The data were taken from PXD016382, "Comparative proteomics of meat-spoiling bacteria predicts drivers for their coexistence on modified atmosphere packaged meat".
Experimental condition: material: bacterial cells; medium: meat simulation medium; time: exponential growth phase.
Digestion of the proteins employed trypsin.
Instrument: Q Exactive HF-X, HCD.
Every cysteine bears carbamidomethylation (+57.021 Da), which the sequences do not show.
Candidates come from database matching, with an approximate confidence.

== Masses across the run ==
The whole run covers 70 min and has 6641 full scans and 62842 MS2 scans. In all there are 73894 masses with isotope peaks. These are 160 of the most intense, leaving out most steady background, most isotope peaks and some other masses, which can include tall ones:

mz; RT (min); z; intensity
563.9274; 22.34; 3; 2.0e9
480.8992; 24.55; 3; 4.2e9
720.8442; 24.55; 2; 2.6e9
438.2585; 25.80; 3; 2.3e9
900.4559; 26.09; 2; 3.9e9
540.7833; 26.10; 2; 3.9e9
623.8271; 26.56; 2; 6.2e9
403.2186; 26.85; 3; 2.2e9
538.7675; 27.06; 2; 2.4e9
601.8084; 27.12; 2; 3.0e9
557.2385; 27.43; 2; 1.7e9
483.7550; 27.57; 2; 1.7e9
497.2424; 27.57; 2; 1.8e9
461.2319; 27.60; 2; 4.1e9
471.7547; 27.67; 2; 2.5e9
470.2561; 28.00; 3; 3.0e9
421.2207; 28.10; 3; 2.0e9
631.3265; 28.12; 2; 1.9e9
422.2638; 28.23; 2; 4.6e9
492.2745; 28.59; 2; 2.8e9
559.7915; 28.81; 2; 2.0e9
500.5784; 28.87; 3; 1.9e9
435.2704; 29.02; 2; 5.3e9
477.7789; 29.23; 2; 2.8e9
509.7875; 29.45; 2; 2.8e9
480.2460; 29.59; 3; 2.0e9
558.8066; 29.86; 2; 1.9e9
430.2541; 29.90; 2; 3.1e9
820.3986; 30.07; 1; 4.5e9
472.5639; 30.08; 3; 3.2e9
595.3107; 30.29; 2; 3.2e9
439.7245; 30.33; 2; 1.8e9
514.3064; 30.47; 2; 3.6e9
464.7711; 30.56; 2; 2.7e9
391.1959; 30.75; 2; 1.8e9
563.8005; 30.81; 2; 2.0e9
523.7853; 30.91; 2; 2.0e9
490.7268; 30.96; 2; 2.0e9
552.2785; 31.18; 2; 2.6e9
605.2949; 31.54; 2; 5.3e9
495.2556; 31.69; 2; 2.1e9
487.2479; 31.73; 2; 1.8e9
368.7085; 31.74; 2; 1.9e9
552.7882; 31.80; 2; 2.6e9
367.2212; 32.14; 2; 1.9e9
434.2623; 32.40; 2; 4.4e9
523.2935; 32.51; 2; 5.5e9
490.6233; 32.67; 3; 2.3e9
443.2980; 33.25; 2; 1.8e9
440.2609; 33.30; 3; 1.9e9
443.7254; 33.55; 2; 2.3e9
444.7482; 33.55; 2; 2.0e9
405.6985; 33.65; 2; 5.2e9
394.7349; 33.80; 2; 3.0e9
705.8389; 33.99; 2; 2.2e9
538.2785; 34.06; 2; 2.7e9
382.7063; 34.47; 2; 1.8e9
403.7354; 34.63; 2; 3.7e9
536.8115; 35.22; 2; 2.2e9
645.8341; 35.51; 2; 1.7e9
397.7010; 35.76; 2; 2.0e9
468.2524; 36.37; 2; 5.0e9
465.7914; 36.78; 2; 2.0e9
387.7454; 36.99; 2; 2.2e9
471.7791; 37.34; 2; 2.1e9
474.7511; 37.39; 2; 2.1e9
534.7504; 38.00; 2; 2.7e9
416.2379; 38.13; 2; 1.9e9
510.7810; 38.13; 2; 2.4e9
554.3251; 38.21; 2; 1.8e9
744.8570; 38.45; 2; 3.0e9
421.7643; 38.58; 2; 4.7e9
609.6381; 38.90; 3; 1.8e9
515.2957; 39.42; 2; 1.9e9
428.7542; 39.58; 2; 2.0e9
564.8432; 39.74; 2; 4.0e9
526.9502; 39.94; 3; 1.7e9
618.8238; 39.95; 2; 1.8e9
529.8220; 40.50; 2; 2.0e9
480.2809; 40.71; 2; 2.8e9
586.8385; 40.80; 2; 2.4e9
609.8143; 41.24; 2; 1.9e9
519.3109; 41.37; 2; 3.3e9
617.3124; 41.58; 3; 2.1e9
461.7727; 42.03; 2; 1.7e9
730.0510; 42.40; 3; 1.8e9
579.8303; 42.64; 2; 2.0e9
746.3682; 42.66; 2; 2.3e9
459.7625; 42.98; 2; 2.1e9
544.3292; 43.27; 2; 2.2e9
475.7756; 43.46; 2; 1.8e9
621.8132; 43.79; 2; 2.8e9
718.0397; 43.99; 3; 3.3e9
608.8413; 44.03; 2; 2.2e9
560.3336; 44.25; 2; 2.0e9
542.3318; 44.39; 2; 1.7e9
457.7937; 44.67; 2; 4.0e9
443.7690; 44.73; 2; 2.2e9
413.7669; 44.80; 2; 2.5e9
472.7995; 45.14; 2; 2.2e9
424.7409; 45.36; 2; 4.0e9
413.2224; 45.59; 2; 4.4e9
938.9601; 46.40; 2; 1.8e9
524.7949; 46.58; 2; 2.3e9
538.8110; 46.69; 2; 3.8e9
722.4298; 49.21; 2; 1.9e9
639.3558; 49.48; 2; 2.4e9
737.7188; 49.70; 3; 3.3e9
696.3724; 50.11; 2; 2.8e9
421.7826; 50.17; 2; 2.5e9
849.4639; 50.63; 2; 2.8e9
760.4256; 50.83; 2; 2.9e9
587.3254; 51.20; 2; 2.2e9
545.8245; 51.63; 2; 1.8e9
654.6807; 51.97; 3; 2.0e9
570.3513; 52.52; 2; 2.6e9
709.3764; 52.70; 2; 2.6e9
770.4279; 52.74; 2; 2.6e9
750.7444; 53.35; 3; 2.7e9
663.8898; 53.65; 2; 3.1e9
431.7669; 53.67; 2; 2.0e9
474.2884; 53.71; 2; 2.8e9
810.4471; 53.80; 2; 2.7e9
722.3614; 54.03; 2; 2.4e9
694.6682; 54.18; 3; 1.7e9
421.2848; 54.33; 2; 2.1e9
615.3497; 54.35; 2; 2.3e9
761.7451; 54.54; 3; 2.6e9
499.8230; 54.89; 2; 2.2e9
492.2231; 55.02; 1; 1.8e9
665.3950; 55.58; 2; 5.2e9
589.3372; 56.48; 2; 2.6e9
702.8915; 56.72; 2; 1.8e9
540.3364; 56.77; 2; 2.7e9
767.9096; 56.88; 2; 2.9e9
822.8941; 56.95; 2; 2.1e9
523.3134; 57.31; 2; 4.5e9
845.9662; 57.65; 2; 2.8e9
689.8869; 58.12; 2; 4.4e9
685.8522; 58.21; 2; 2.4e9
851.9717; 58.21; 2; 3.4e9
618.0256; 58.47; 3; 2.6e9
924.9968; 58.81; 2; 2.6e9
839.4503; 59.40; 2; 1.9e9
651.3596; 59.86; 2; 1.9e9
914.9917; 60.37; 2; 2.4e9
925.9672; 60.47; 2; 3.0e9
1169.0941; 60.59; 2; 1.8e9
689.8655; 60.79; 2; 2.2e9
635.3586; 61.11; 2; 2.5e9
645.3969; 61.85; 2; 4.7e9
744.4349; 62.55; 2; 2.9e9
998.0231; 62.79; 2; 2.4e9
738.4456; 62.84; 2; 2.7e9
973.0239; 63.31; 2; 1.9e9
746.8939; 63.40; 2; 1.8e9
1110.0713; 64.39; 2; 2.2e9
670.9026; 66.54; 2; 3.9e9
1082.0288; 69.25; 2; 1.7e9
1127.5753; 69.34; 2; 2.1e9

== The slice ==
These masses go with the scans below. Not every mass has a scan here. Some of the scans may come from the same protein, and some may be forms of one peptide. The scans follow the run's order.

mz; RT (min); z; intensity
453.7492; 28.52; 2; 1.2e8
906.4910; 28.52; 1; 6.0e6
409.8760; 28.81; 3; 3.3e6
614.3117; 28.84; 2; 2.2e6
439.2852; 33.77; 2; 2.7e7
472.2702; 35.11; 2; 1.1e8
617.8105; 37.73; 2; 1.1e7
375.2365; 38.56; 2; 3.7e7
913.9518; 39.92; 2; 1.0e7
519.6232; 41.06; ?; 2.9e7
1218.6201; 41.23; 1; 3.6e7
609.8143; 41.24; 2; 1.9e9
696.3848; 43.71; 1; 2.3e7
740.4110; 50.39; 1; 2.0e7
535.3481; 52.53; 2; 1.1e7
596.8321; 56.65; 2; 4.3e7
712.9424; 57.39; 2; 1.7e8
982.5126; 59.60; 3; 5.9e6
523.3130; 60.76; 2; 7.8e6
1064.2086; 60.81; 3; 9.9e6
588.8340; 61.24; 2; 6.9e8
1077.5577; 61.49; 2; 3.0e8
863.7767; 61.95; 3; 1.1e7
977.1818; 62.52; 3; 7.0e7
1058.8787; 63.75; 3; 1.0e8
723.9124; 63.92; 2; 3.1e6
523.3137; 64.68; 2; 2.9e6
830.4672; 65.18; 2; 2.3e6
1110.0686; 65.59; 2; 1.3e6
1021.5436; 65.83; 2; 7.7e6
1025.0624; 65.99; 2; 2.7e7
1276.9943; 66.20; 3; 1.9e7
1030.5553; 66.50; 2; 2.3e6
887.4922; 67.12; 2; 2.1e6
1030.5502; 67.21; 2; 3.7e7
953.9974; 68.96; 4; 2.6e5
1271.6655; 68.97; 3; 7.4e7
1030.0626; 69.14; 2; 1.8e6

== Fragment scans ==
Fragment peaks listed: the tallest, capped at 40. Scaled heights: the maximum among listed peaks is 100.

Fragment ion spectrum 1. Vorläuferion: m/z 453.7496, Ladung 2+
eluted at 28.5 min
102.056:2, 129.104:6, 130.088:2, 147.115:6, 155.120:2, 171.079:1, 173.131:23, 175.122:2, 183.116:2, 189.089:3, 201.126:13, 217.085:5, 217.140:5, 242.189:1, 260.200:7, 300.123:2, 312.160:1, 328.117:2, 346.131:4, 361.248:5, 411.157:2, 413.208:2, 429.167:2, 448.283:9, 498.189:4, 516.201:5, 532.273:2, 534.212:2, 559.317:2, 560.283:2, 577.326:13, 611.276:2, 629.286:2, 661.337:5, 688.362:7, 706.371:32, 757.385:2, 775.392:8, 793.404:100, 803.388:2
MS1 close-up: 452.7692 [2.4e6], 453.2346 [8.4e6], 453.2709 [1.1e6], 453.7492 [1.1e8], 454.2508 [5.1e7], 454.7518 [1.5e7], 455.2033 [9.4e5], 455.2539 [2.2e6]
Interpreted peaks:
793.404 y7
706.371 y6
173.131 a2
201.126 b2
577.326 y5
448.283 y4
775.392 y7-H2O
260.200 y2
688.362 y6-H2O
147.115 y1
129.104 y1-H2O
217.085 SE internal
361.248 y3
346.131 SEE internal
189.089 ST internal
102.056 imm E
183.116 b2-H2O
629.286 b6-H2O
559.317 y5-H2O
130.088 y1-NH3
328.117 SEE-H2O internal
171.079 ST-H2O internal
242.189 y2-H2O
312.160 b3-H2O
Best match: ISEESTLK
Match probability: 0.99

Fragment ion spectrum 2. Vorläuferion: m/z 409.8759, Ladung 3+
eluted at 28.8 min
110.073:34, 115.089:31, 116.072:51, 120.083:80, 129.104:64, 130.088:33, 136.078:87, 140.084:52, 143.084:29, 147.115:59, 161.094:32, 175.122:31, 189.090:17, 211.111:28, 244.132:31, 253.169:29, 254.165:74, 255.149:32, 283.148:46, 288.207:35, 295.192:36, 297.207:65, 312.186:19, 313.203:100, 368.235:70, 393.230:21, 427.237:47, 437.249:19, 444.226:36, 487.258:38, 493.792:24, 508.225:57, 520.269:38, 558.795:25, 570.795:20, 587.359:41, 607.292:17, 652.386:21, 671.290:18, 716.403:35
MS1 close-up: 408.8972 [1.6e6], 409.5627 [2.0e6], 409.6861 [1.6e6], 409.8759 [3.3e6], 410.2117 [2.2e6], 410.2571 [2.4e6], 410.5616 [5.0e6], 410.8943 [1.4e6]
Interpreted peaks:
427.237 y7++
587.359 y5
520.269 y9++
288.207 y2
716.403 y6
110.073 imm H
161.094 a2
175.122 y1
570.795 y10++
189.090 b2
Best match: STGEHEAVELR
Match probability: 0.99

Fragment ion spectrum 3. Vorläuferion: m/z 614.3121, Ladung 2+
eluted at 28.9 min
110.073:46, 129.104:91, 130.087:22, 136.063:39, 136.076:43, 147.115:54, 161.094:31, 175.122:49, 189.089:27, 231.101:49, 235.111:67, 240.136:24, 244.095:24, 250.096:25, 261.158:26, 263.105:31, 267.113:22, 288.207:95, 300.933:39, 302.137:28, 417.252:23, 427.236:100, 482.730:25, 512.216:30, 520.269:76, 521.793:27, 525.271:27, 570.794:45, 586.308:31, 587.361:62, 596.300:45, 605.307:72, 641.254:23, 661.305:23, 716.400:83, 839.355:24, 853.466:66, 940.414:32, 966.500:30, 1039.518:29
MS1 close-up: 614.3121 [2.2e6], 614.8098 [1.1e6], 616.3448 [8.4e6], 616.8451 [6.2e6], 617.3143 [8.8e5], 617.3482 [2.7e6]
The same neutral mass as scan 2, in a different charge state and at about the same time. Shared peaks include that scan's b2, y1, y2, y5, y6, y7++, y9++ and y10++.
Interpreted peaks:
427.236 y7++
288.207 y2
716.400 y6
520.269 y9++
605.307 p-H2O++
853.466 y7
587.361 y5
175.122 y1
110.073 imm H
570.794 y10++
940.414 b9
161.094 a2
512.216 b5
1039.518 y9
189.089 b2
641.254 b6
417.252 y3
267.113 EH internal
Best match: STGEHEAVELR
Match probability: 0.99

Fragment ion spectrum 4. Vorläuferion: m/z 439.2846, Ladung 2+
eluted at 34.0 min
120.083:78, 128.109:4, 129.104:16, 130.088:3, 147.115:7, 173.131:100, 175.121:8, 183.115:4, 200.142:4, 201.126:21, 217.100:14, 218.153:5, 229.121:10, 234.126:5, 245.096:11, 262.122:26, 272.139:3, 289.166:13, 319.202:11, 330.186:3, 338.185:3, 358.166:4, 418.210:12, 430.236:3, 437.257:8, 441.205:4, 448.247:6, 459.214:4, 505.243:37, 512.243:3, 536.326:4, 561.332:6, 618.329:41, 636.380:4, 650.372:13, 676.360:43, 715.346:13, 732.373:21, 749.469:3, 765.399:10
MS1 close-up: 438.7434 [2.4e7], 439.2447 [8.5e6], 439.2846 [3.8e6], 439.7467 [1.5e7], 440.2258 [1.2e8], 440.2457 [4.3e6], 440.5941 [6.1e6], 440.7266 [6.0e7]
Interpreted peaks:
147.115 y1
636.380 y6
130.088 y1-NH3
749.469 y7
Best match: KLALAAYK
Match probability: 0.90

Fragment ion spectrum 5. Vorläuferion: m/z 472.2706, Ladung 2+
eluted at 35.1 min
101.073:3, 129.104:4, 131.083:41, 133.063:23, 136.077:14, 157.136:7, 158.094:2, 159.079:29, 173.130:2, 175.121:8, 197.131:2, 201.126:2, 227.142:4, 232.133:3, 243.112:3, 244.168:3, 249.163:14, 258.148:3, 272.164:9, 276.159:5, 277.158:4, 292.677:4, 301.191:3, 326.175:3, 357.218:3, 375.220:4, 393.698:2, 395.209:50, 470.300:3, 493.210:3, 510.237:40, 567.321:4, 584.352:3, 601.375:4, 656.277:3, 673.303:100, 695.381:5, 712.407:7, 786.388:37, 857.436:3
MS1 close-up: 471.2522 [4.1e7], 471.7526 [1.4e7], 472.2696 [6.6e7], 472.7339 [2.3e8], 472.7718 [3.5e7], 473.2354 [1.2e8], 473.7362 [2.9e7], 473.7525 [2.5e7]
Interpreted peaks:
133.063 y1
712.407 b6
695.381 b6-NH3
292.677 b5++
567.321 b5-NH3
227.142 b4-NH3++
101.073 imm Q
357.218 b3
232.133 y2
584.352 b5
470.300 b4
Best match: KIDLNQVN
Match probability: 0.90

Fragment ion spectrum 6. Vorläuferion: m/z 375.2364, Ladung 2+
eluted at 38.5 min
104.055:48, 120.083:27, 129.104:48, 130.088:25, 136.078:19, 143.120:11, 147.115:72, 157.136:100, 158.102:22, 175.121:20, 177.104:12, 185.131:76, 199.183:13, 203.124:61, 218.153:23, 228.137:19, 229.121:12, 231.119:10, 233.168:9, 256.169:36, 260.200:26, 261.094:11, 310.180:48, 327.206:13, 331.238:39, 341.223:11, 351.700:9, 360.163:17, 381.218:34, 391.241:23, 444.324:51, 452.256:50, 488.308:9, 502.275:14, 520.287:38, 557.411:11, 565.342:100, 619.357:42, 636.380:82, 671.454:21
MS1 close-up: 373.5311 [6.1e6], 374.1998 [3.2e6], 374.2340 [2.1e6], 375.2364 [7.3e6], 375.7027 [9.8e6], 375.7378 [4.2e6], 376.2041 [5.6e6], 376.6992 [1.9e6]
Interpreted peaks:
565.342 y5
157.136 a2
636.380 y6
185.131 b2
147.115 y1
452.256 y4
129.104 y1-H2O
310.180 y2
619.357 y6-NH3
256.169 ALA internal
381.218 y3
130.088 y1-NH3
136.078 imm Y
327.206 ALAA internal
Best match: LALAAYK
Match probability: 0.99

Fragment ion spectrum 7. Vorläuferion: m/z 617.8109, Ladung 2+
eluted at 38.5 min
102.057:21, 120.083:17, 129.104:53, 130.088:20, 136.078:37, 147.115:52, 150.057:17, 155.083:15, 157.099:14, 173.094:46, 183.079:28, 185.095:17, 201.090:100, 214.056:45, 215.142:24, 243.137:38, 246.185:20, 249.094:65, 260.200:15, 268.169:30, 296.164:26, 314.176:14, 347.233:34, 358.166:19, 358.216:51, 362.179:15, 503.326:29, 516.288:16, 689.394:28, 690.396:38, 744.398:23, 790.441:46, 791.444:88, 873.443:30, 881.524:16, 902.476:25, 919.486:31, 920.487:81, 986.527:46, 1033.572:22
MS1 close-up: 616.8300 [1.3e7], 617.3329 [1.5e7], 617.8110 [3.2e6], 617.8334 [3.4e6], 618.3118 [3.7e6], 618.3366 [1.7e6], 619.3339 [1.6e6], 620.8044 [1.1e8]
Interpreted peaks:
249.094 b2
129.104 y1-H2O
147.115 y1
358.216 y3
986.527 y9
873.443 y8
744.398 y7
102.057 imm E
130.088 y1-NH3
358.166 ELD internal
185.095 b2-CH4SO
516.288 y5
362.179 b3
Best match: TM[Oxidation]IELDGTPNK
Match probability: 0.99
Apparently also in the isolation window: EAIETADGVTVK (2+, m/z 616.83): b2 201.090, y2 246.185, b3 314.176, y3 347.233, y5 503.326, y7 689.394, y8 790.441, y9 919.486

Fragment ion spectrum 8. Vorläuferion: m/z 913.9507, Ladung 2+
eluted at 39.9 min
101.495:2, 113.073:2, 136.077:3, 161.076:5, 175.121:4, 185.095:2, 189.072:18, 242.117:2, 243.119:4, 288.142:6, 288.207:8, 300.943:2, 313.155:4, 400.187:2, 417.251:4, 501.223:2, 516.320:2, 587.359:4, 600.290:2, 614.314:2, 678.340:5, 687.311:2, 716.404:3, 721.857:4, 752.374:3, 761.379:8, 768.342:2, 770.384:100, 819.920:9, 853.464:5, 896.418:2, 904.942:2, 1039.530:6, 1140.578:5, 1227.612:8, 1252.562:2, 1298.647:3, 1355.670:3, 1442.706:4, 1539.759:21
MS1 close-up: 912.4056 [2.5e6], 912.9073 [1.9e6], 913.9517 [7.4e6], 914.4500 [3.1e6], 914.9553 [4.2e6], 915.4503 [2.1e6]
Against scan 3, this peptide measures about 599.28 Da heavier. Shared peaks include scan 3's y1, y2, y3, y5, y6, y7 and y9. Shifted by that mass, divided by the ion's charge: that scan's y9++ to 819.920 (y16++ here).
Interpreted peaks:
770.384 y15++
1539.759 y15
189.072 b2
819.920 y16++
288.207 y2
761.379 y15-H2O++
1227.612 y11
1039.530 y9
288.142 b3
1140.578 y10
678.340 y13++
853.464 y7
161.076 a2
417.251 y3
313.155 PSGA internal
175.121 y1
721.857 y14++
587.359 y5
1442.706 y14
1355.670 y13
716.404 y6
1298.647 y12
600.290 b7
904.942 p-H2O++
516.320 y4
242.117 PSG internal
185.095 PS internal
614.314 y11++
400.187 PSGAS internal
Best match: GMVPSGASTGEHEAVELR
Match probability: 0.99

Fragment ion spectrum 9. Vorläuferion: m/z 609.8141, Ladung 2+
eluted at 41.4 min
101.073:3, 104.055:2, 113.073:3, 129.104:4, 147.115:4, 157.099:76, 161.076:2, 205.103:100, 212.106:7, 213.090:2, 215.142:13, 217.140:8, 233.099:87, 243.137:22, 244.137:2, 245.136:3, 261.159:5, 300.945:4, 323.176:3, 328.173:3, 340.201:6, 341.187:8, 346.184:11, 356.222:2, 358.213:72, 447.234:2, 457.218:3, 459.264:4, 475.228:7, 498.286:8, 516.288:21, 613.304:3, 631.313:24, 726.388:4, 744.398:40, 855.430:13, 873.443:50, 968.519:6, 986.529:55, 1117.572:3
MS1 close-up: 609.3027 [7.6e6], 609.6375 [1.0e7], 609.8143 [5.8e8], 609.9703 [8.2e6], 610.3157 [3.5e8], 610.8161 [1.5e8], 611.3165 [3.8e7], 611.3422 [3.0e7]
Relative to scan 7, this peptide measures about 15.99 Da lighter. The peaks in common include scan 7's y1, y3, y5, y7, y8 and y9. Moved by the same mass: that scan's b2 to 233.099, b3 to 346.184.
Interpreted peaks:
205.103 a2
233.099 b2
358.213 y3
986.529 y9
873.443 y8
744.398 y7
631.313 y6
243.137 IE internal
516.288 y5
855.430 y8-H2O
215.142 IE-CO internal
346.184 b3
341.187 y3-NH3
217.140 MI-CO internal
212.106 PN internal
475.228 b4
340.201 y3-H2O
968.519 y9-H2O
261.159 y2
129.104 y1-H2O
726.388 y7-H2O
459.264 y4
147.115 y1
245.136 MI internal
613.304 y6-H2O
457.218 b4-H2O
1117.572 y10
328.173 b3-H2O
356.222 IEL internal
104.055 imm M
447.234 a4
Best match: TMIELDGTPNK
Match probability: 0.99

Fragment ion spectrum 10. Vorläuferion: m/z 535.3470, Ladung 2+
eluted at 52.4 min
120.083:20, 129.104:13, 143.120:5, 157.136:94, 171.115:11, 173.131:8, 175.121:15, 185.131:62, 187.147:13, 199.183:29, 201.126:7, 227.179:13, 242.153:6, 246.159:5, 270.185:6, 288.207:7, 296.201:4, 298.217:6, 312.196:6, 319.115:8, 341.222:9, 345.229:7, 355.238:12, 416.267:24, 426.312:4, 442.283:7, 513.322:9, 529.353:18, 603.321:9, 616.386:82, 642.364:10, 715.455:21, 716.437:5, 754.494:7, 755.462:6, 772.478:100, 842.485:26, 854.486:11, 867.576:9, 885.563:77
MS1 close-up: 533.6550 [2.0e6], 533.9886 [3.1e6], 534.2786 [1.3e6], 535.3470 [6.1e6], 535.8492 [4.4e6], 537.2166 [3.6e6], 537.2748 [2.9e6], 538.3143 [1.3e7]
Interpreted peaks:
772.478 y8
157.136 a2
616.386 y6
885.563 y9
185.131 b2
199.183 IL-CO internal
416.267 y4
715.455 y7
529.353 y5
175.121 y1
227.179 IL internal
355.238 b4
171.115 LG internal
173.131 SI-CO internal
201.126 SI internal
345.229 y3
242.153 AVA internal
298.217 b3
270.185 LGV internal
246.159 y2
143.120 LG-CO internal
Best match: AILGVSIAVAR
Match probability: 0.99

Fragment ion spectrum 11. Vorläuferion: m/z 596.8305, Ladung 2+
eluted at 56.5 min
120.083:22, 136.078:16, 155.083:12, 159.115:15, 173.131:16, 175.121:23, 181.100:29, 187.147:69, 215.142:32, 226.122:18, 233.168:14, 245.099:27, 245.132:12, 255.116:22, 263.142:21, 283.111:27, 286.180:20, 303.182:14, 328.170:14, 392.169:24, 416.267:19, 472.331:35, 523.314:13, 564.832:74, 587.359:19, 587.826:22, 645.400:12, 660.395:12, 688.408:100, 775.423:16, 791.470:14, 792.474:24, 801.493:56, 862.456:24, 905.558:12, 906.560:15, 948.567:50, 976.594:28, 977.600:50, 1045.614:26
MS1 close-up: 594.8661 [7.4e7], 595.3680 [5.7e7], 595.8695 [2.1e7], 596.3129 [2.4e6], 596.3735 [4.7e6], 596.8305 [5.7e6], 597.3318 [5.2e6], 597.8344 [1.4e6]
Interpreted peaks:
688.408 y6
564.832 p-CH4SO++
801.493 y7
948.567 y8
472.331 y4
181.100 b2-CH4SO
245.099 b2
1045.614 y9
392.169 b3
175.121 y1
587.826 p-H2O++
120.083 imm F
587.359 y5
328.170 b3-CH4SO
523.314 y9++
Best match: M[Oxidation]PFITDILAR
Match probability: 0.99
Apparently also in the isolation window: ESLSDMILGAR (2+, m/z 596.31): y3 303.182, y4 416.267, y6 660.395, y7 775.423, y8 862.456

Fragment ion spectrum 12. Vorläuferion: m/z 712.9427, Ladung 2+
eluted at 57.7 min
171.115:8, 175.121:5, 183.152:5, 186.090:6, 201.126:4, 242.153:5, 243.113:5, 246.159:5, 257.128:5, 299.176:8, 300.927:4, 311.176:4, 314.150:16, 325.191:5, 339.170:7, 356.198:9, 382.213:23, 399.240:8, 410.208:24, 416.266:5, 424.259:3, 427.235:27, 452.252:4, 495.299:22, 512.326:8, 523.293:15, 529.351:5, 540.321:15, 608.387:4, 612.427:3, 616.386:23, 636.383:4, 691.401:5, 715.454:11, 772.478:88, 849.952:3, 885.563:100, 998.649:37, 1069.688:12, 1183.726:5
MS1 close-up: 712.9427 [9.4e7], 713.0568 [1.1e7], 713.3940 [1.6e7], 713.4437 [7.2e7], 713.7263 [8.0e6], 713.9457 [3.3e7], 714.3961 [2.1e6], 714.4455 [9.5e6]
Against scan 10, the neutral mass is about 355.19 Da heavier. Recurring here: that scan's y1, y2, y4, y5, y6, y7, y8 and y9. Shifted by that mass: that scan's b2 to 540.321 (b6 here).
Interpreted peaks:
885.563 y9
772.478 y8
998.649 y10
427.235 b5
410.208 b5-NH3
616.386 y6
314.150 GANA internal
523.293 b6-NH3
540.321 b6
1069.688 y11
715.454 y7
356.198 b4
399.240 y4-NH3
171.115 b2
512.326 y5-NH3
299.176 NAI internal
339.170 b4-NH3
186.090 AN internal
257.128 ANA internal
242.153 b3
416.266 y4
243.113 GAN internal
175.121 y1
1183.726 y12
246.159 y2
529.351 y5
636.383 b7-NH3
201.126 SI internal
Best match: LGANAILGVSIAVAR
Match probability: 0.99

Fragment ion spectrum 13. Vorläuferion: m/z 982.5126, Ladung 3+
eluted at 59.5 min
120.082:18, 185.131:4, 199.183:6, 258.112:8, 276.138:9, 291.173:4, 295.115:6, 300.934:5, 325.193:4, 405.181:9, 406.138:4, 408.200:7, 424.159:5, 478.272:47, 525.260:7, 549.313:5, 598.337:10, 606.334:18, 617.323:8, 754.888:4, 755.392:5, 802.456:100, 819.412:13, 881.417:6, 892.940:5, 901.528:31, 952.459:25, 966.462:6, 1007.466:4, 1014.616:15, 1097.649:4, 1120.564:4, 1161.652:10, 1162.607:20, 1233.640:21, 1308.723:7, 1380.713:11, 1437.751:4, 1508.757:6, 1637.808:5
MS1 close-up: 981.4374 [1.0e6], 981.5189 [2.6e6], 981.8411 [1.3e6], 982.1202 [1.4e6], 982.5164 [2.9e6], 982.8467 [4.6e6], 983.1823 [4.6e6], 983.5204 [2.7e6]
Interpreted peaks:
802.456 y8
478.272 y4
901.528 y9
952.459 b10
1233.640 b13
1162.607 b12
606.334 y6
120.082 imm F
1014.616 y10
819.412 b16++
1380.713 b14
1161.652 y11
405.181 FQE internal
276.138 FQ internal
258.112 QE internal
617.323 b13++
1308.723 y12
525.260 b11++
408.200 FM[Oxidation]I internal
199.183 a2
295.115 FM[Oxidation] internal
966.462 b18++
1508.757 b15
881.417 b9
892.940 b17++
1637.808 b16
424.159 EFM[Oxidation] internal
755.392 b15++ M+1
549.313 y5
1097.649 y11-CH4SO
754.888 b15++
325.193 PVGA internal
1437.751 y13
185.131 IA internal
Best match: IINGGSHSDAPIAFQEFM[Oxidation]IVPVGAPSFK
Match probability: 0.99

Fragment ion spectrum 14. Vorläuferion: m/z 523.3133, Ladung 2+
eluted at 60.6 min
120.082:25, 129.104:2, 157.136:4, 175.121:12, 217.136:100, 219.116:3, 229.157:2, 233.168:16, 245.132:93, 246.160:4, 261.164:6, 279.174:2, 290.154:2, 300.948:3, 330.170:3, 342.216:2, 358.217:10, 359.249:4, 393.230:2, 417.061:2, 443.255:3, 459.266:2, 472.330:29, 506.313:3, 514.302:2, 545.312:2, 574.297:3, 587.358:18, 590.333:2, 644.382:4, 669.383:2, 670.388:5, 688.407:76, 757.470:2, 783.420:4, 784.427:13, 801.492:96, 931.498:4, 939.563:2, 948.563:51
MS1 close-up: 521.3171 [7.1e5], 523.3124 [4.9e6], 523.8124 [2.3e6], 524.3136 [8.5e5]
Relative to scan 11, the neutral mass is about 147.03 Da lighter. Shared peaks include that scan's y1, y4, y5, y6, y7 and y8. Shifted by that mass: scan 11's b3 to 245.132 (b2 here).
Interpreted peaks:
217.136 a2
801.492 y7
245.132 b2
688.407 y6
948.563 y8
472.330 y4
120.082 imm F
587.358 y5
233.168 FI-CO internal
175.121 y1
358.217 b3
261.164 FI internal
246.160 y2
574.297 b5
330.170 ITD internal
443.255 ITDI internal
342.216 y3-NH3
514.302 p-H2O++
459.266 b4
Best match: PFITDILAR
Match probability: 0.99

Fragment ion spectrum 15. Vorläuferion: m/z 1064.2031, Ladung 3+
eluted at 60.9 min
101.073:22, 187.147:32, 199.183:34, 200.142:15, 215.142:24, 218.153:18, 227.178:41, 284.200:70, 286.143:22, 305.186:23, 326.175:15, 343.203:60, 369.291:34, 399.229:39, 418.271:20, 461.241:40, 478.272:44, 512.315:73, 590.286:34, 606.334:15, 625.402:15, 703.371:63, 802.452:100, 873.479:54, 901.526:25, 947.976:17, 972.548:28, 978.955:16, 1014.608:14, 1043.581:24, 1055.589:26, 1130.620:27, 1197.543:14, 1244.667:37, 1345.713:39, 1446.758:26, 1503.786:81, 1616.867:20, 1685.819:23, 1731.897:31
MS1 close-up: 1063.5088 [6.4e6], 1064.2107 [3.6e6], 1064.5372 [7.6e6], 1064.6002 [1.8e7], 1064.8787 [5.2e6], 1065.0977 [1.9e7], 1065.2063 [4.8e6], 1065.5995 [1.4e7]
Compared with scan 13, the neutral mass is about 245.07 Da heavier. Shared peaks include scan 13's y4, y6, y8, y9 and y10. Shifted by that mass: scan 13's b10 to 1197.543 (b12 here).
Interpreted peaks:
802.452 y8
478.272 y4
461.241 y4-NH3
901.526 y9
101.073 imm Q
606.334 y6
1197.543 b12
1014.608 y10
Best match: MNIINGGSHSDAPIAFQEFM[Oxidation]IVPVGAPSFK
Match probability: 0.60

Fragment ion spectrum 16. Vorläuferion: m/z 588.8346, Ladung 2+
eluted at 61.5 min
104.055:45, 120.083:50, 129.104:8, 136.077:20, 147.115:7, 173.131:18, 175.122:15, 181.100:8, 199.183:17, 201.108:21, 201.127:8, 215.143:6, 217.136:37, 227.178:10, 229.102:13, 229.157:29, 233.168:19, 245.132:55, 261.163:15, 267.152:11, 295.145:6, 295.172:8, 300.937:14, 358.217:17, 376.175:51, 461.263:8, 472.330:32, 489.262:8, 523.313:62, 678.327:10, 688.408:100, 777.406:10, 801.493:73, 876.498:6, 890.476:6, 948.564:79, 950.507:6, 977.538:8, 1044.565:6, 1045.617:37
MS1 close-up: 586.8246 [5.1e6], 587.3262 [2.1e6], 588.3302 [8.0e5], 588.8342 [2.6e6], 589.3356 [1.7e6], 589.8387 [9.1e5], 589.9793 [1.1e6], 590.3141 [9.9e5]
Relative to scan 11, the neutral mass is about 15.99 Da lighter. The peaks in common include scan 11's y1, y4, y6, y7, y8, y9 and y9++. Shifted by that mass: scan 11's b2 to 229.102, b3 to 376.175.
Interpreted peaks:
688.408 y6
948.564 y8
801.493 y7
523.313 y9++
245.132 PF internal
376.175 b3
120.083 imm F
104.055 imm M
1045.617 y9
217.136 PF-CO internal
472.330 y4
201.108 a2
233.168 FI-CO internal
199.183 IL-CO internal
358.217 PFI internal
261.163 FI internal
175.122 y1
229.102 b2
227.178 IL internal
461.263 a4
489.262 b4
215.143 IT internal
Best match: MPFITDILAR
Match probability: 0.99

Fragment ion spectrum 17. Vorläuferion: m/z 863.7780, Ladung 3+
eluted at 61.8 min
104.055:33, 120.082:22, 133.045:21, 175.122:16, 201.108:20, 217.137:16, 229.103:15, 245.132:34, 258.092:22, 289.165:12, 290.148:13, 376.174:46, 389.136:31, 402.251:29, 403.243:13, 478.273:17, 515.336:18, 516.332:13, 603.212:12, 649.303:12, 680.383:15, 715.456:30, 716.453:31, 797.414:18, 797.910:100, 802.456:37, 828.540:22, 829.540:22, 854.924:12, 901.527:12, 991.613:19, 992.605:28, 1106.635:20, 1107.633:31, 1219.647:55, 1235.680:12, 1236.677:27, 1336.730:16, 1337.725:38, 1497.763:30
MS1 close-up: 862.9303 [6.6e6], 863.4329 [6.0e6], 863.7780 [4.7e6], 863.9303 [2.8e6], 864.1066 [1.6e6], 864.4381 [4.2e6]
Compared with scan 13, this peptide measures about 356.20 Da lighter. Shared peaks include scan 13's y4, y8 and y9.
Interpreted peaks:
802.456 y8
104.055 imm M
120.082 imm F
478.273 y4
649.303 b13++
901.527 y9
Best match: GGSHSDAPIAFQEFMIVPVGAPSFK
Match probability: 0.60

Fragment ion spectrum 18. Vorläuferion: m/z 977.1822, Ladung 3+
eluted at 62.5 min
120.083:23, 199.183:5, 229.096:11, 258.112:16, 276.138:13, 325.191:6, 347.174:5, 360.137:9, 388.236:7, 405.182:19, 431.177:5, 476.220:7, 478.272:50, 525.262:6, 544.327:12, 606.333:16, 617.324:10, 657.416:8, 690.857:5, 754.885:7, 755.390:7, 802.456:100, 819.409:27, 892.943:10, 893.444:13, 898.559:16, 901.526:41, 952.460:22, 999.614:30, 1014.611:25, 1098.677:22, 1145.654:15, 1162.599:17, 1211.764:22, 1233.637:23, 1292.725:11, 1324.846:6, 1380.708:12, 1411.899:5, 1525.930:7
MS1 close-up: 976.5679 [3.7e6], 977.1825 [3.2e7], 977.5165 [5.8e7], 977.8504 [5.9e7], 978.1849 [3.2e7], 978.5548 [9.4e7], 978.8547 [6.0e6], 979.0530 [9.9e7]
Compared with scan 13, the neutral mass is about 15.99 Da lighter. Recurring here: scan 13's b15++, b16++, b17++, y4, y6, y8, y9 and y10. Shifted by that mass: that scan's y11 to 1145.654, y12 to 1292.725.
Interpreted peaks:
802.456 y8
478.272 y4
901.526 y9
819.409 b16++
1014.611 y10
120.083 imm F
1233.637 b13
952.460 b10
405.182 FQE internal
1162.599 b12
606.333 y6
258.112 QE internal
1145.654 y11
893.444 b17++ M+1
276.138 FQ internal
1380.708 b14
229.096 NGG internal
1292.725 y12
617.324 b13++
892.943 b17++
755.390 b15++ M+1
754.885 b15++
476.220 AFQE internal
525.262 b11++
325.191 PVGA internal
690.857 b14++
199.183 a2
347.174 AFQ internal
Best match: IINGGSHSDAPIAFQEFMIVPVGAPSFK
Match probability: 0.90

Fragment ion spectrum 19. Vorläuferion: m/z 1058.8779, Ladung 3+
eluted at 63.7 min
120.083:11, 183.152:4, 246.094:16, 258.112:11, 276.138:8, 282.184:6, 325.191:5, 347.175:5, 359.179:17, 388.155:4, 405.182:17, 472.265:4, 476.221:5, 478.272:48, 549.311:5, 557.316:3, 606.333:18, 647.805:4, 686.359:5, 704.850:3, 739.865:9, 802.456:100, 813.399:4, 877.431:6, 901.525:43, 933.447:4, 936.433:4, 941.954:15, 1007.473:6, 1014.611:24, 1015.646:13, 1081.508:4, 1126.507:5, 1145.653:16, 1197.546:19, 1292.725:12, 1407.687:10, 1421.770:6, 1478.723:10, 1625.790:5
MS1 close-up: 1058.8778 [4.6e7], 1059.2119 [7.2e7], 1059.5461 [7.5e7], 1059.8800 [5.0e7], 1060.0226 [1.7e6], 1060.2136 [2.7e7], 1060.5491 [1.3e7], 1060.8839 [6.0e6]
Against scan 18, this peptide measures about 245.09 Da heavier. The peaks in common include that scan's y4, y6, y8, y9, y10, y11 and y12. Moved by the same mass, divided by the ion's charge: scan 18's b10 to 1197.546 (b12 here), b11++ to 647.805 (b13++ here), b12 to 1407.687 (b14 here), b13 to 1478.723 (b15 here), b13++ to 739.865 (b15++ here).
Interpreted peaks:
802.456 y8
478.272 y4
901.525 y9
1014.611 y10
1197.546 b12
606.333 y6
405.182 FQE internal
359.179 b3
246.094 b2
1145.653 y11
941.954 b18++
1292.725 y12
258.112 QE internal
120.083 imm F
1407.687 b14
1478.723 b15
739.865 b15++
276.138 FQ internal
877.431 b17++
282.184 API internal
1421.770 y13
325.191 PVGA internal
549.311 y5
1625.790 b16
476.221 AFQE internal
686.359 PIAFQE internal
347.175 AFQ internal
1126.507 b11
813.399 b16++
933.447 b18-NH3++
647.805 b13++
472.265 b4
557.316 PIAFQ internal
Best match: MNIINGGSHSDAPIAFQEFMIVPVGAPSFK
Match probability: 0.99

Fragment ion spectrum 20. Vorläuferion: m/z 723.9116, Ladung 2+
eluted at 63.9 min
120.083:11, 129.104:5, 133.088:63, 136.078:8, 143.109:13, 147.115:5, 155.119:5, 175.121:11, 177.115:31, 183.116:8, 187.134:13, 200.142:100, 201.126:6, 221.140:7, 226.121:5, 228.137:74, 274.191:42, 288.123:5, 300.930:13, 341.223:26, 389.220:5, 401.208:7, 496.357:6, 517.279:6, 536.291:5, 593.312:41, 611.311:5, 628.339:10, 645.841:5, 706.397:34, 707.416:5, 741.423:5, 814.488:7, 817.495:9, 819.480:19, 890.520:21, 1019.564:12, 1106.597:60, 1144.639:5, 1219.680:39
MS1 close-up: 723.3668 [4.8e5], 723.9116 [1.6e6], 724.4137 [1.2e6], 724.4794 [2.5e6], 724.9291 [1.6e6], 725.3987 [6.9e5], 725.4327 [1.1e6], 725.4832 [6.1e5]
Interpreted peaks:
200.142 a2
228.137 b2
1106.597 y10
274.191 y2
593.312 y5
1219.680 y11
706.397 y6
341.223 b3
890.520 y8
819.480 y7
1019.564 y9
175.121 y1
120.083 imm F
628.339 b6
183.116 IS-H2O internal
401.208 ISEA internal
201.126 IS internal
611.311 b6-NH3
389.220 y3
288.123 SEA internal
741.423 b7
536.291 y4
Best match: NIISEAILGFDVR
Match probability: 0.99

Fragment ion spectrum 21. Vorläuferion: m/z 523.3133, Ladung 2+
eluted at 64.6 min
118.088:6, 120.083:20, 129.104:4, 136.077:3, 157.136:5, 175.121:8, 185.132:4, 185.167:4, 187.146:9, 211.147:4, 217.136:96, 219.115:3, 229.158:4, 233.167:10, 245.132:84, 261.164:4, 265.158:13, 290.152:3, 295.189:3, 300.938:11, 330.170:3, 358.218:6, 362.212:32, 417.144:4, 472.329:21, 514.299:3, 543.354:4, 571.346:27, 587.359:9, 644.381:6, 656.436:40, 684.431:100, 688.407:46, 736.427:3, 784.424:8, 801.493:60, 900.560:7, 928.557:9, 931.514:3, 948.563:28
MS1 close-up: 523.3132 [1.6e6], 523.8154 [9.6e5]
Same precursor as scan 14, but 4 min later. Recurring here: scan 14's b2, b3, y1, y4, y5, y6, y7 and y8.
Interpreted peaks:
217.136 a2
245.132 b2
801.493 y7
688.407 y6
362.212 FIT internal
948.563 y8
472.329 y4
120.083 imm F
233.167 FI-CO internal
587.359 y5
175.121 y1
358.218 b3
157.136 LA-CO internal
261.164 FI internal
185.132 LA internal
330.170 ITD internal
Best match: PFITDILAR
Match probability: 0.99

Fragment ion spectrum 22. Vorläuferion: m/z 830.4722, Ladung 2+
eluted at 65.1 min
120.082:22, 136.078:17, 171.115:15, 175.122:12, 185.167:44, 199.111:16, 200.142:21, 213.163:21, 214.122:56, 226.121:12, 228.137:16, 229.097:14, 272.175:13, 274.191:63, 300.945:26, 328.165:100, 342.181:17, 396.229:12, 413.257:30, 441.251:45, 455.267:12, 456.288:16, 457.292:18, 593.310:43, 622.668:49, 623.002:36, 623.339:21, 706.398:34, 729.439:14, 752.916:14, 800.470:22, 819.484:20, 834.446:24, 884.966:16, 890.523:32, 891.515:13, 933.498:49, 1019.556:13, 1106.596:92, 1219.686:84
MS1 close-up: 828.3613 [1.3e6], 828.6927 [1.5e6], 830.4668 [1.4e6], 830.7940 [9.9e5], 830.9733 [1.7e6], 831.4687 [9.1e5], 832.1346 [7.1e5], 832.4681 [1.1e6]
Against scan 20, the neutral mass is about 213.12 Da heavier. Shared peaks include scan 20's y1, y2, y5, y6, y7, y8, y10 and y11. Shifted by that mass: scan 20's b2 to 441.251 (b4 here).
Interpreted peaks:
328.165 b3
1106.596 y10
1219.686 y11
274.191 y2
214.122 b2
441.251 b4
593.310 y5
706.398 y6
890.523 y8
413.257 a4
120.082 imm F
200.142 NI-CO internal
819.484 y7
342.181 NNI internal
228.137 NI internal
171.115 LG internal
229.097 NN internal
175.122 y1
455.267 NNII internal
Best match: VNNIISEAILGFDVR
Match probability: 0.99

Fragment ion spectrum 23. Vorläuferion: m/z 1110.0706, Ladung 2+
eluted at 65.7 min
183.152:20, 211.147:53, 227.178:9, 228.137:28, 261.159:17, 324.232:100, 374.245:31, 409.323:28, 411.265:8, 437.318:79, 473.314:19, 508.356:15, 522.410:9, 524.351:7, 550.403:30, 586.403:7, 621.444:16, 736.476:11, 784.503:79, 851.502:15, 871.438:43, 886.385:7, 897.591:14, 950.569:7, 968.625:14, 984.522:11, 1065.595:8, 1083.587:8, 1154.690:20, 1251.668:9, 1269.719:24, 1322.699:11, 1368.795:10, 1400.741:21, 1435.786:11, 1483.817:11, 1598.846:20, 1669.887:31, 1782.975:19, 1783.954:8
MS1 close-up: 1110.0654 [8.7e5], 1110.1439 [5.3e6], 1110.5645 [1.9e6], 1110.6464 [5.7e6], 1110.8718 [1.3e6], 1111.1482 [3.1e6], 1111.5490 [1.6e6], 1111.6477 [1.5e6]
Interpreted peaks:
1400.741 y12
Best match: AAADYLDVPLYQYLGGFNTK
Match probability: 0.60
Other contenders: AAEMGVDIRVETNGSEGIKNK selected as M+1 - 0.10

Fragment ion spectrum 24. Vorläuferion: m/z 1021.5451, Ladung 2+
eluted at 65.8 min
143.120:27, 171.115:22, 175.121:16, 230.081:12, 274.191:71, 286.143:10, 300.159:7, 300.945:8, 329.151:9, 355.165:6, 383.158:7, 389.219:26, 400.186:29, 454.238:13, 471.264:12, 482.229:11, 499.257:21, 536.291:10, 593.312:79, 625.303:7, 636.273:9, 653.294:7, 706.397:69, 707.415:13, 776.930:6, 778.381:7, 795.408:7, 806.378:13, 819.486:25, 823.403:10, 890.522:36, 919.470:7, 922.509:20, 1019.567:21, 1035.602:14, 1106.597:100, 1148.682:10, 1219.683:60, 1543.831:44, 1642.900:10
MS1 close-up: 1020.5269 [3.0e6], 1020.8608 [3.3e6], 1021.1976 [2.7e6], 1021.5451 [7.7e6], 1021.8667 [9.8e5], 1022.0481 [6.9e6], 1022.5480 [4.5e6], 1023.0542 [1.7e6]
Interpreted peaks:
1106.597 y10
593.312 y5
274.191 y2
706.397 y6
1219.683 y11
1543.831 y14
890.522 y8
400.186 b4
143.120 a2
389.219 y3
819.486 y7
171.115 b2
1019.567 y9
499.257 b5
175.121 y1
806.378 b8-NH3
471.264 a5
230.081 DN internal
482.229 b5-NH3
823.403 b8
536.291 y4
1642.900 y15
286.143 b3
329.151 VDN internal
383.158 b4-NH3
795.408 a8
919.470 b9-NH3
Best match: AVDNVN[Ammonia-loss]NIISEAILGFDVR
Match probability: 0.35
Other contenders: AVDNVNN[Ammonia-loss]IISEAILGFDVR - 0.35

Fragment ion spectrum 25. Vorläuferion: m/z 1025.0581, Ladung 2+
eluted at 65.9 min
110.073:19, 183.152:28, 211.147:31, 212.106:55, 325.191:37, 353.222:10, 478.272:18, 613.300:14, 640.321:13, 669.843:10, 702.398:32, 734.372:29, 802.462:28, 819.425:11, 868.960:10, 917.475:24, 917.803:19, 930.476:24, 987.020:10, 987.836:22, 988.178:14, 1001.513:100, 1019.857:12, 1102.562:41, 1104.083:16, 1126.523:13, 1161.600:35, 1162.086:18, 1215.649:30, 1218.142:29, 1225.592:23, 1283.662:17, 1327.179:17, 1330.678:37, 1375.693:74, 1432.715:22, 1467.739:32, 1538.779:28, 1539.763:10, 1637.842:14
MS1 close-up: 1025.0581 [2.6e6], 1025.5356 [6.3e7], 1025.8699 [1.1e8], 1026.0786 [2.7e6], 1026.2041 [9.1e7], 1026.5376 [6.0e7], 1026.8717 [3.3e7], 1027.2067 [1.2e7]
Interpreted peaks:
478.272 y4
353.222 b4
Best match: APIAFQEFMIVPVGAPSFK
Match probability: 0.50

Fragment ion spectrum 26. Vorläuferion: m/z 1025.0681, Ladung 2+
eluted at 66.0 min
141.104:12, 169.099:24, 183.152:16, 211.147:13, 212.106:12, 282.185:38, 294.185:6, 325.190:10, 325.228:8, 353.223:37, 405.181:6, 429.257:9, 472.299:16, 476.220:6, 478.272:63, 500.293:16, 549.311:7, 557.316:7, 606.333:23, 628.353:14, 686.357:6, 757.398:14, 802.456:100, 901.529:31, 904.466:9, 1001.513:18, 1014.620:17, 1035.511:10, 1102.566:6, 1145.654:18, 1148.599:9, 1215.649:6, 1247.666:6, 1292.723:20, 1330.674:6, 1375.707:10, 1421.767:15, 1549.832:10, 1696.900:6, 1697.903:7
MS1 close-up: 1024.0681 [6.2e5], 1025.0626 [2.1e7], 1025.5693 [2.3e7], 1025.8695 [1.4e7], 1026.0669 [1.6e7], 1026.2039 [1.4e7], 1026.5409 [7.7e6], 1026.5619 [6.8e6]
Relative to scan 18, this peptide measures about 880.40 Da lighter. Shared peaks include scan 18's y4, y6, y8, y9, y10, y11 and y12. Moved by the same mass: scan 18's b14 to 500.293 (b5 here).
Interpreted peaks:
802.456 y8
478.272 y4
282.185 b3
353.223 b4
901.529 y9
169.099 b2
606.333 y6
1292.723 y12
1145.654 y11
1014.620 y10
183.152 PI-CO internal
500.293 b5
472.299 a5
1421.767 y13
628.353 b6
757.398 b7
211.147 PI internal
141.104 a2
325.190 PVGA internal
1035.511 b9
1549.832 y14
429.257 PIAF internal
904.466 b8
1148.599 b10
325.228 a4
1697.903 y15 M+1
557.316 PIAFQ internal
549.311 y5
1696.900 y15
294.185 y2
686.357 PIAFQE internal
405.181 FQE internal
476.220 AFQE internal
1247.666 b11
Best match: APIAFQEFMIVPVGAPSFK
Match probability: 0.99

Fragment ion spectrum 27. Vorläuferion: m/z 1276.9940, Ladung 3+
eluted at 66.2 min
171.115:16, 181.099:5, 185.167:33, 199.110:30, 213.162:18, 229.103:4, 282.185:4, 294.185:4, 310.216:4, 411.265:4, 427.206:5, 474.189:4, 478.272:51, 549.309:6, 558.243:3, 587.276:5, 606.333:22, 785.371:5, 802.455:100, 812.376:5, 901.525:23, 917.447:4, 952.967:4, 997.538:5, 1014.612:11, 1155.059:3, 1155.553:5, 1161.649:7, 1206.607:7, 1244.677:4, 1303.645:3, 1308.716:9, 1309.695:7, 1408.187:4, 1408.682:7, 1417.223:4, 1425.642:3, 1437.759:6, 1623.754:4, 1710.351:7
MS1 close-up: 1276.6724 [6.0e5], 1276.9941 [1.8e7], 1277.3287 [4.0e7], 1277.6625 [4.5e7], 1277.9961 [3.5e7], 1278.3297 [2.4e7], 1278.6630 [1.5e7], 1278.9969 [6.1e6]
Against scan 13, the neutral mass is about 883.44 Da heavier. Recurring here: scan 13's y5, y6, y8, y9, y10, y11, y12 and y13. Moved by the same mass, divided by the ion's charge: that scan's b18++ to 1408.187 (b26++ here).
Interpreted peaks:
802.455 y8
478.272 y4
185.167 a2
199.110 PT internal
901.525 y9
606.333 y6
213.162 b2
171.115 PT-CO internal
1014.612 y10
1308.716 y12
1161.649 y11
1408.682 b26++ M+1
1437.759 y13
549.309 y5
997.538 b9
427.206 PTPM internal
587.276 PMMNI internal
181.099 PT-H2O internal
294.185 y2
411.265 b4
229.103 PM internal
310.216 b3
474.189 PMMN internal
282.185 API internal
1408.187 b26++
Best match: VLPTPMMNIINGGSHSDAPIAFQEFM[Oxidation]IVPVGAPSFK
Match probability: 0.90

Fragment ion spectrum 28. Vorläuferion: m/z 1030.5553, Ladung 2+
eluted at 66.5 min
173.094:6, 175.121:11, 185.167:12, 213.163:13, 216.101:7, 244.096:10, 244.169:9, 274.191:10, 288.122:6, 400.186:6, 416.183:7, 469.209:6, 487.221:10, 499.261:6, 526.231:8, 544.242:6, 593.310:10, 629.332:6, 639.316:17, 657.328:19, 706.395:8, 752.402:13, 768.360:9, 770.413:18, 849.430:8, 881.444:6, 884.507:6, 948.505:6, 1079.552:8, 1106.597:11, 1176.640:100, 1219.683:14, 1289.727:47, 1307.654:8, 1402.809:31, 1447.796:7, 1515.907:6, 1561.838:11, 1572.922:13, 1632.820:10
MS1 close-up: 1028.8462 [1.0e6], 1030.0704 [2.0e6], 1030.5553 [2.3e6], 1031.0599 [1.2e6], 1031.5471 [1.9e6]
Compared with scan 22, this peptide measures about 400.17 Da heavier. The peaks in common include scan 22's y1, y2, y5, y6, y10 and y11.
Interpreted peaks:
1219.683 y11
1106.597 y10
175.121 y1
1561.838 y14
274.191 y2
593.310 y5
706.395 y6
1447.796 y13
400.186 b4
499.261 b5
Best match: AVDNVNN[Deamidated]IISEAILGFDVR
Match probability: 0.95

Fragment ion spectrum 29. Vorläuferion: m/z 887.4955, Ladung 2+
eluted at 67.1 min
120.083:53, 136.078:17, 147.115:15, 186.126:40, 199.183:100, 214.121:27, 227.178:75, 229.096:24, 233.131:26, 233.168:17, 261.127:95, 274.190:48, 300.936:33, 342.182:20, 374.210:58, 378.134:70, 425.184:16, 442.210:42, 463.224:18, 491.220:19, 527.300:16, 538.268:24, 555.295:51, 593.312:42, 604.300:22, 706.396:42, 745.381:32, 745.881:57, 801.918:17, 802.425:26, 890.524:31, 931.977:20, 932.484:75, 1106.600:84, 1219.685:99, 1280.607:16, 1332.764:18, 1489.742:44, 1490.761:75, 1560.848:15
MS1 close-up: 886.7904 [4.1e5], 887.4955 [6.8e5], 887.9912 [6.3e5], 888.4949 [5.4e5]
Relative to scan 22, the neutral mass is about 114.05 Da heavier. Shared peaks include scan 22's y2, y5, y6, y8, y10 and y11. Shifted by that mass: scan 22's b3 to 442.210 (b4 here), b4 to 555.295 (b5 here).
Interpreted peaks:
1219.685 y11
1106.600 y10
120.083 imm F
555.295 b5
274.190 y2
706.396 y6
442.210 b4
593.312 y5
186.126 a2
890.524 y8
214.121 b2
538.268 b5-NH3
342.182 NNI internal
1332.764 y12
425.184 b4-NH3
527.300 a5
1560.848 y14
Best match: NVNNIISEAILGFDVR
Match probability: 0.99

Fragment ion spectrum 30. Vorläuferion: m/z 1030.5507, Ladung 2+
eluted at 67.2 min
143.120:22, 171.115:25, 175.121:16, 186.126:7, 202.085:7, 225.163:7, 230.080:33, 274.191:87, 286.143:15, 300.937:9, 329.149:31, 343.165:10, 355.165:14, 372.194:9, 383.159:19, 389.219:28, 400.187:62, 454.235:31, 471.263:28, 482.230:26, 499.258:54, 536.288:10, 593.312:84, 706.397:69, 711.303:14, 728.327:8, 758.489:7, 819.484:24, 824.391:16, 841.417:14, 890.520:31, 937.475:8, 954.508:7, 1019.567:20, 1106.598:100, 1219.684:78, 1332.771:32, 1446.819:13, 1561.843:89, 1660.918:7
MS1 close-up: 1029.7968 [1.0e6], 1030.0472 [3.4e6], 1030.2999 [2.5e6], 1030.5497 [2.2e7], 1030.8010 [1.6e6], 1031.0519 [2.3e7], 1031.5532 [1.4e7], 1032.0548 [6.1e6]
Same precursor as scan 28. A modification may sit on another residue here, which would move the fragments between the two sites. Shared peaks include that scan's b5, y1, y2, y5, y6, y10, y11 and y14.
Interpreted peaks:
1106.598 y10
1561.843 y14
274.191 y2
593.312 y5
1219.684 y11
706.397 y6
400.187 b4
499.258 b5
230.080 DN internal
1332.771 y12
329.149 VDN internal
890.520 y8
471.263 a5
389.219 y3
482.230 b5-NH3
171.115 b2
819.484 y7
143.120 a2
1019.567 y9
383.159 b4-NH3
175.121 y1
824.391 b8-NH3
286.143 b3
841.417 b8
711.303 b7-NH3
1446.819 y13
536.288 y4
343.165 N[Deamidated]NI internal
372.194 y3-NH3
937.475 b9-NH3
728.327 b7
202.085 DN-CO internal
1660.918 y15
954.508 b9
Best match: AVDNVN[Deamidated]NIISEAILGFDVR
Match probability: 0.98

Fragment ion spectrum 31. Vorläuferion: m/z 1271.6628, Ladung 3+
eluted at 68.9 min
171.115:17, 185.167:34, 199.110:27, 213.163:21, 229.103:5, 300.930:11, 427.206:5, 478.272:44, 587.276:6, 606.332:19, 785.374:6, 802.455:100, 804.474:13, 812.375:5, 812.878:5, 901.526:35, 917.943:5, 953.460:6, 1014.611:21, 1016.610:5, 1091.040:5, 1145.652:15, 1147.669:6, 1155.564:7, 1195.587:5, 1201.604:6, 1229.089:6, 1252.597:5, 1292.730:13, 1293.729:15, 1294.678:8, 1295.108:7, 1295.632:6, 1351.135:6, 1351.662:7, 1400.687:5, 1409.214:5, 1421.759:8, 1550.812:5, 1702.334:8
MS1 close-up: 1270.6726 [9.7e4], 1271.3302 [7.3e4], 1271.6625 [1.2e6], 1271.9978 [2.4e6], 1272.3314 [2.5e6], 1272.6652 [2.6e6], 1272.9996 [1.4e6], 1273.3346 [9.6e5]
Compared with scan 27, the neutral mass is about 15.99 Da lighter. The peaks in common include that scan's b2, y4, y6, y8, y9 and y10. Shifted by that mass: scan 27's y11 to 1145.652, y12 to 1292.730, y13 to 1421.759.
Interpreted peaks:
802.455 y8
478.272 y4
901.526 y9
185.167 a2
199.110 PT internal
213.163 b2
1014.611 y10
606.332 y6
171.115 PT-CO internal
1293.729 y12 M+1
1145.652 y11
1292.730 y12
1421.759 y13
587.276 PMMNI internal
427.206 PTPM internal
229.103 PM internal
Best match: VLPTPMMNIINGGSHSDAPIAFQEFMIVPVGAPSFK
Match probability: 0.90

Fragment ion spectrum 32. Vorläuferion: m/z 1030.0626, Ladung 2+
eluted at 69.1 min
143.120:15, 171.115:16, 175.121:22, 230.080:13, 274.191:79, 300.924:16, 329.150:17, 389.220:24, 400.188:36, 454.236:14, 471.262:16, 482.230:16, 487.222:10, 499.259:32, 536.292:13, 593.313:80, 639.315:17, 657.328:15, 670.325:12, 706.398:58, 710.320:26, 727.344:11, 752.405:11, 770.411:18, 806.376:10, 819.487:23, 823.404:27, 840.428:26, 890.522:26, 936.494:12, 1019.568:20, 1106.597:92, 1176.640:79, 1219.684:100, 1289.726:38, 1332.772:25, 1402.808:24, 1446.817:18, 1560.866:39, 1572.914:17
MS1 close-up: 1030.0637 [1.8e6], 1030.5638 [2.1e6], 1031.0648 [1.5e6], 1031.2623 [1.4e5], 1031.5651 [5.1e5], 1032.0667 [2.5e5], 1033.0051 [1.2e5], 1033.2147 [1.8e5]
Compared with scan 30, this peptide measures about 0.98 Da lighter. Recurring here: that scan's y6, y7, y8, y9, y10, y11, y12 and y13. Shifted by that mass: that scan's b7 to 727.344, b8 to 840.428, y14 to 1560.866.
Interpreted peaks:
1219.684 y11
1106.597 y10
593.313 y5
274.191 y2
706.398 y6
1560.866 y14
400.188 b4
499.259 b5
823.404 b8-NH3
710.320 b7-NH3
840.428 b8
890.522 y8
1332.772 y12
389.220 y3
819.487 y7
175.121 y1
1019.568 y9
1446.817 y13
329.150 VDN internal
482.230 b5-NH3
471.262 a5
171.115 b2
143.120 a2
230.080 DN internal
536.292 y4
936.494 b9-NH3
727.344 b7
Best match: AVDNVNNIISEAILGFDVR
Match probability: 0.99

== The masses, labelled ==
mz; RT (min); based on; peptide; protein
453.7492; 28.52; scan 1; ISEESTLK; ddl
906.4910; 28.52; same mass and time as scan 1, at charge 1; ISEESTLK; ddl
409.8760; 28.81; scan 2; STGEHEAVELR; eno
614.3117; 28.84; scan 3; STGEHEAVELR; eno
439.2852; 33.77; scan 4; KLALAAYK; ddl
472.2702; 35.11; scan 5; KIDLNQVN; ddl
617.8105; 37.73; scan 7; TM[Oxidation]IELDGTPNK; eno
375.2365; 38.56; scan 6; LALAAYK; ddl
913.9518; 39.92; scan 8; GMVPSGASTGEHEAVELR; eno
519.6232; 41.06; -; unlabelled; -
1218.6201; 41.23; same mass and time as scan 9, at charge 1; TMIELDGTPNK; eno
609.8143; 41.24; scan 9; TMIELDGTPNK; eno
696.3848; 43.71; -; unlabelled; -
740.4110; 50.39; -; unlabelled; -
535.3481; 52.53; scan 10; AILGVSIAVAR; eno
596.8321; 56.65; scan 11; M[Oxidation]PFITDILAR; eno
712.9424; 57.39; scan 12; LGANAILGVSIAVAR; eno
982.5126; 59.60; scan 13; IINGGSHSDAPIAFQEFM[Oxidation]IVPVGAPSFK; eno
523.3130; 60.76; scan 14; PFITDILAR; eno
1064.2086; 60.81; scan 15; MNIINGGSHSDAPIAFQEFM[Oxidation]IVPVGAPSFK (uncertain); eno, if the peptide is right
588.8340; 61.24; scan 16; MPFITDILAR; eno
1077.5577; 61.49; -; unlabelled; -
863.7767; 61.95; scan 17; GGSHSDAPIAFQEFMIVPVGAPSFK (uncertain); eno, if the peptide is right
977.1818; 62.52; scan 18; IINGGSHSDAPIAFQEFMIVPVGAPSFK; eno
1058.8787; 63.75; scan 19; MNIINGGSHSDAPIAFQEFMIVPVGAPSFK; eno
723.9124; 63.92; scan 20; NIISEAILGFDVR; eno
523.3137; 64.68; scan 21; PFITDILAR; eno
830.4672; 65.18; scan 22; VNNIISEAILGFDVR; eno
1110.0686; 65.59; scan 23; AAADYLDVPLYQYLGGFNTK (uncertain); eno, if the peptide is right
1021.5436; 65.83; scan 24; AVDNVN[Ammonia-loss]NIISEAILGFDVR (only a guess); eno, if the peptide is right
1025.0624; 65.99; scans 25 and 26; APIAFQEFMIVPVGAPSFK; eno
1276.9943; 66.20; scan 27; VLPTPMMNIINGGSHSDAPIAFQEFM[Oxidation]IVPVGAPSFK; eno
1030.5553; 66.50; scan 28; AVDNVNN[Deamidated]IISEAILGFDVR; eno
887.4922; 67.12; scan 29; NVNNIISEAILGFDVR; eno
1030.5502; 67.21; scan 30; AVDNVN[Deamidated]NIISEAILGFDVR; eno
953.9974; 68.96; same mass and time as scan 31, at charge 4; VLPTPMMNIINGGSHSDAPIAFQEFMIVPVGAPSFK; eno
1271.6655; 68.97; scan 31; VLPTPMMNIINGGSHSDAPIAFQEFMIVPVGAPSFK; eno
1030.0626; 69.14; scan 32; AVDNVNNIISEAILGFDVR; eno

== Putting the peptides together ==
- Scans 1, 4, 5 and 6: 4 peptides of D-alanine--D-alanine ligase (ddl, A0AAW9K9A8). These scans cover residues 267-274, 277-284 and 356-363 of its 363 residues.
- Scans 2, 3, 7, 8, 9, 10, 11, 12, 13, 14, 16, 18, 19, 20, 21, 22, 26, 27, 28, 29, 30, 31 and 32: 15 peptides of Enolase (eno, A0AAW9JYH5). These scans cover residues 1-10, 35-52, 67-85, 93-103, 106-120 and 141-176 of its 434 residues. Scans 15, 17, 23, 24 and 25 may belong here too.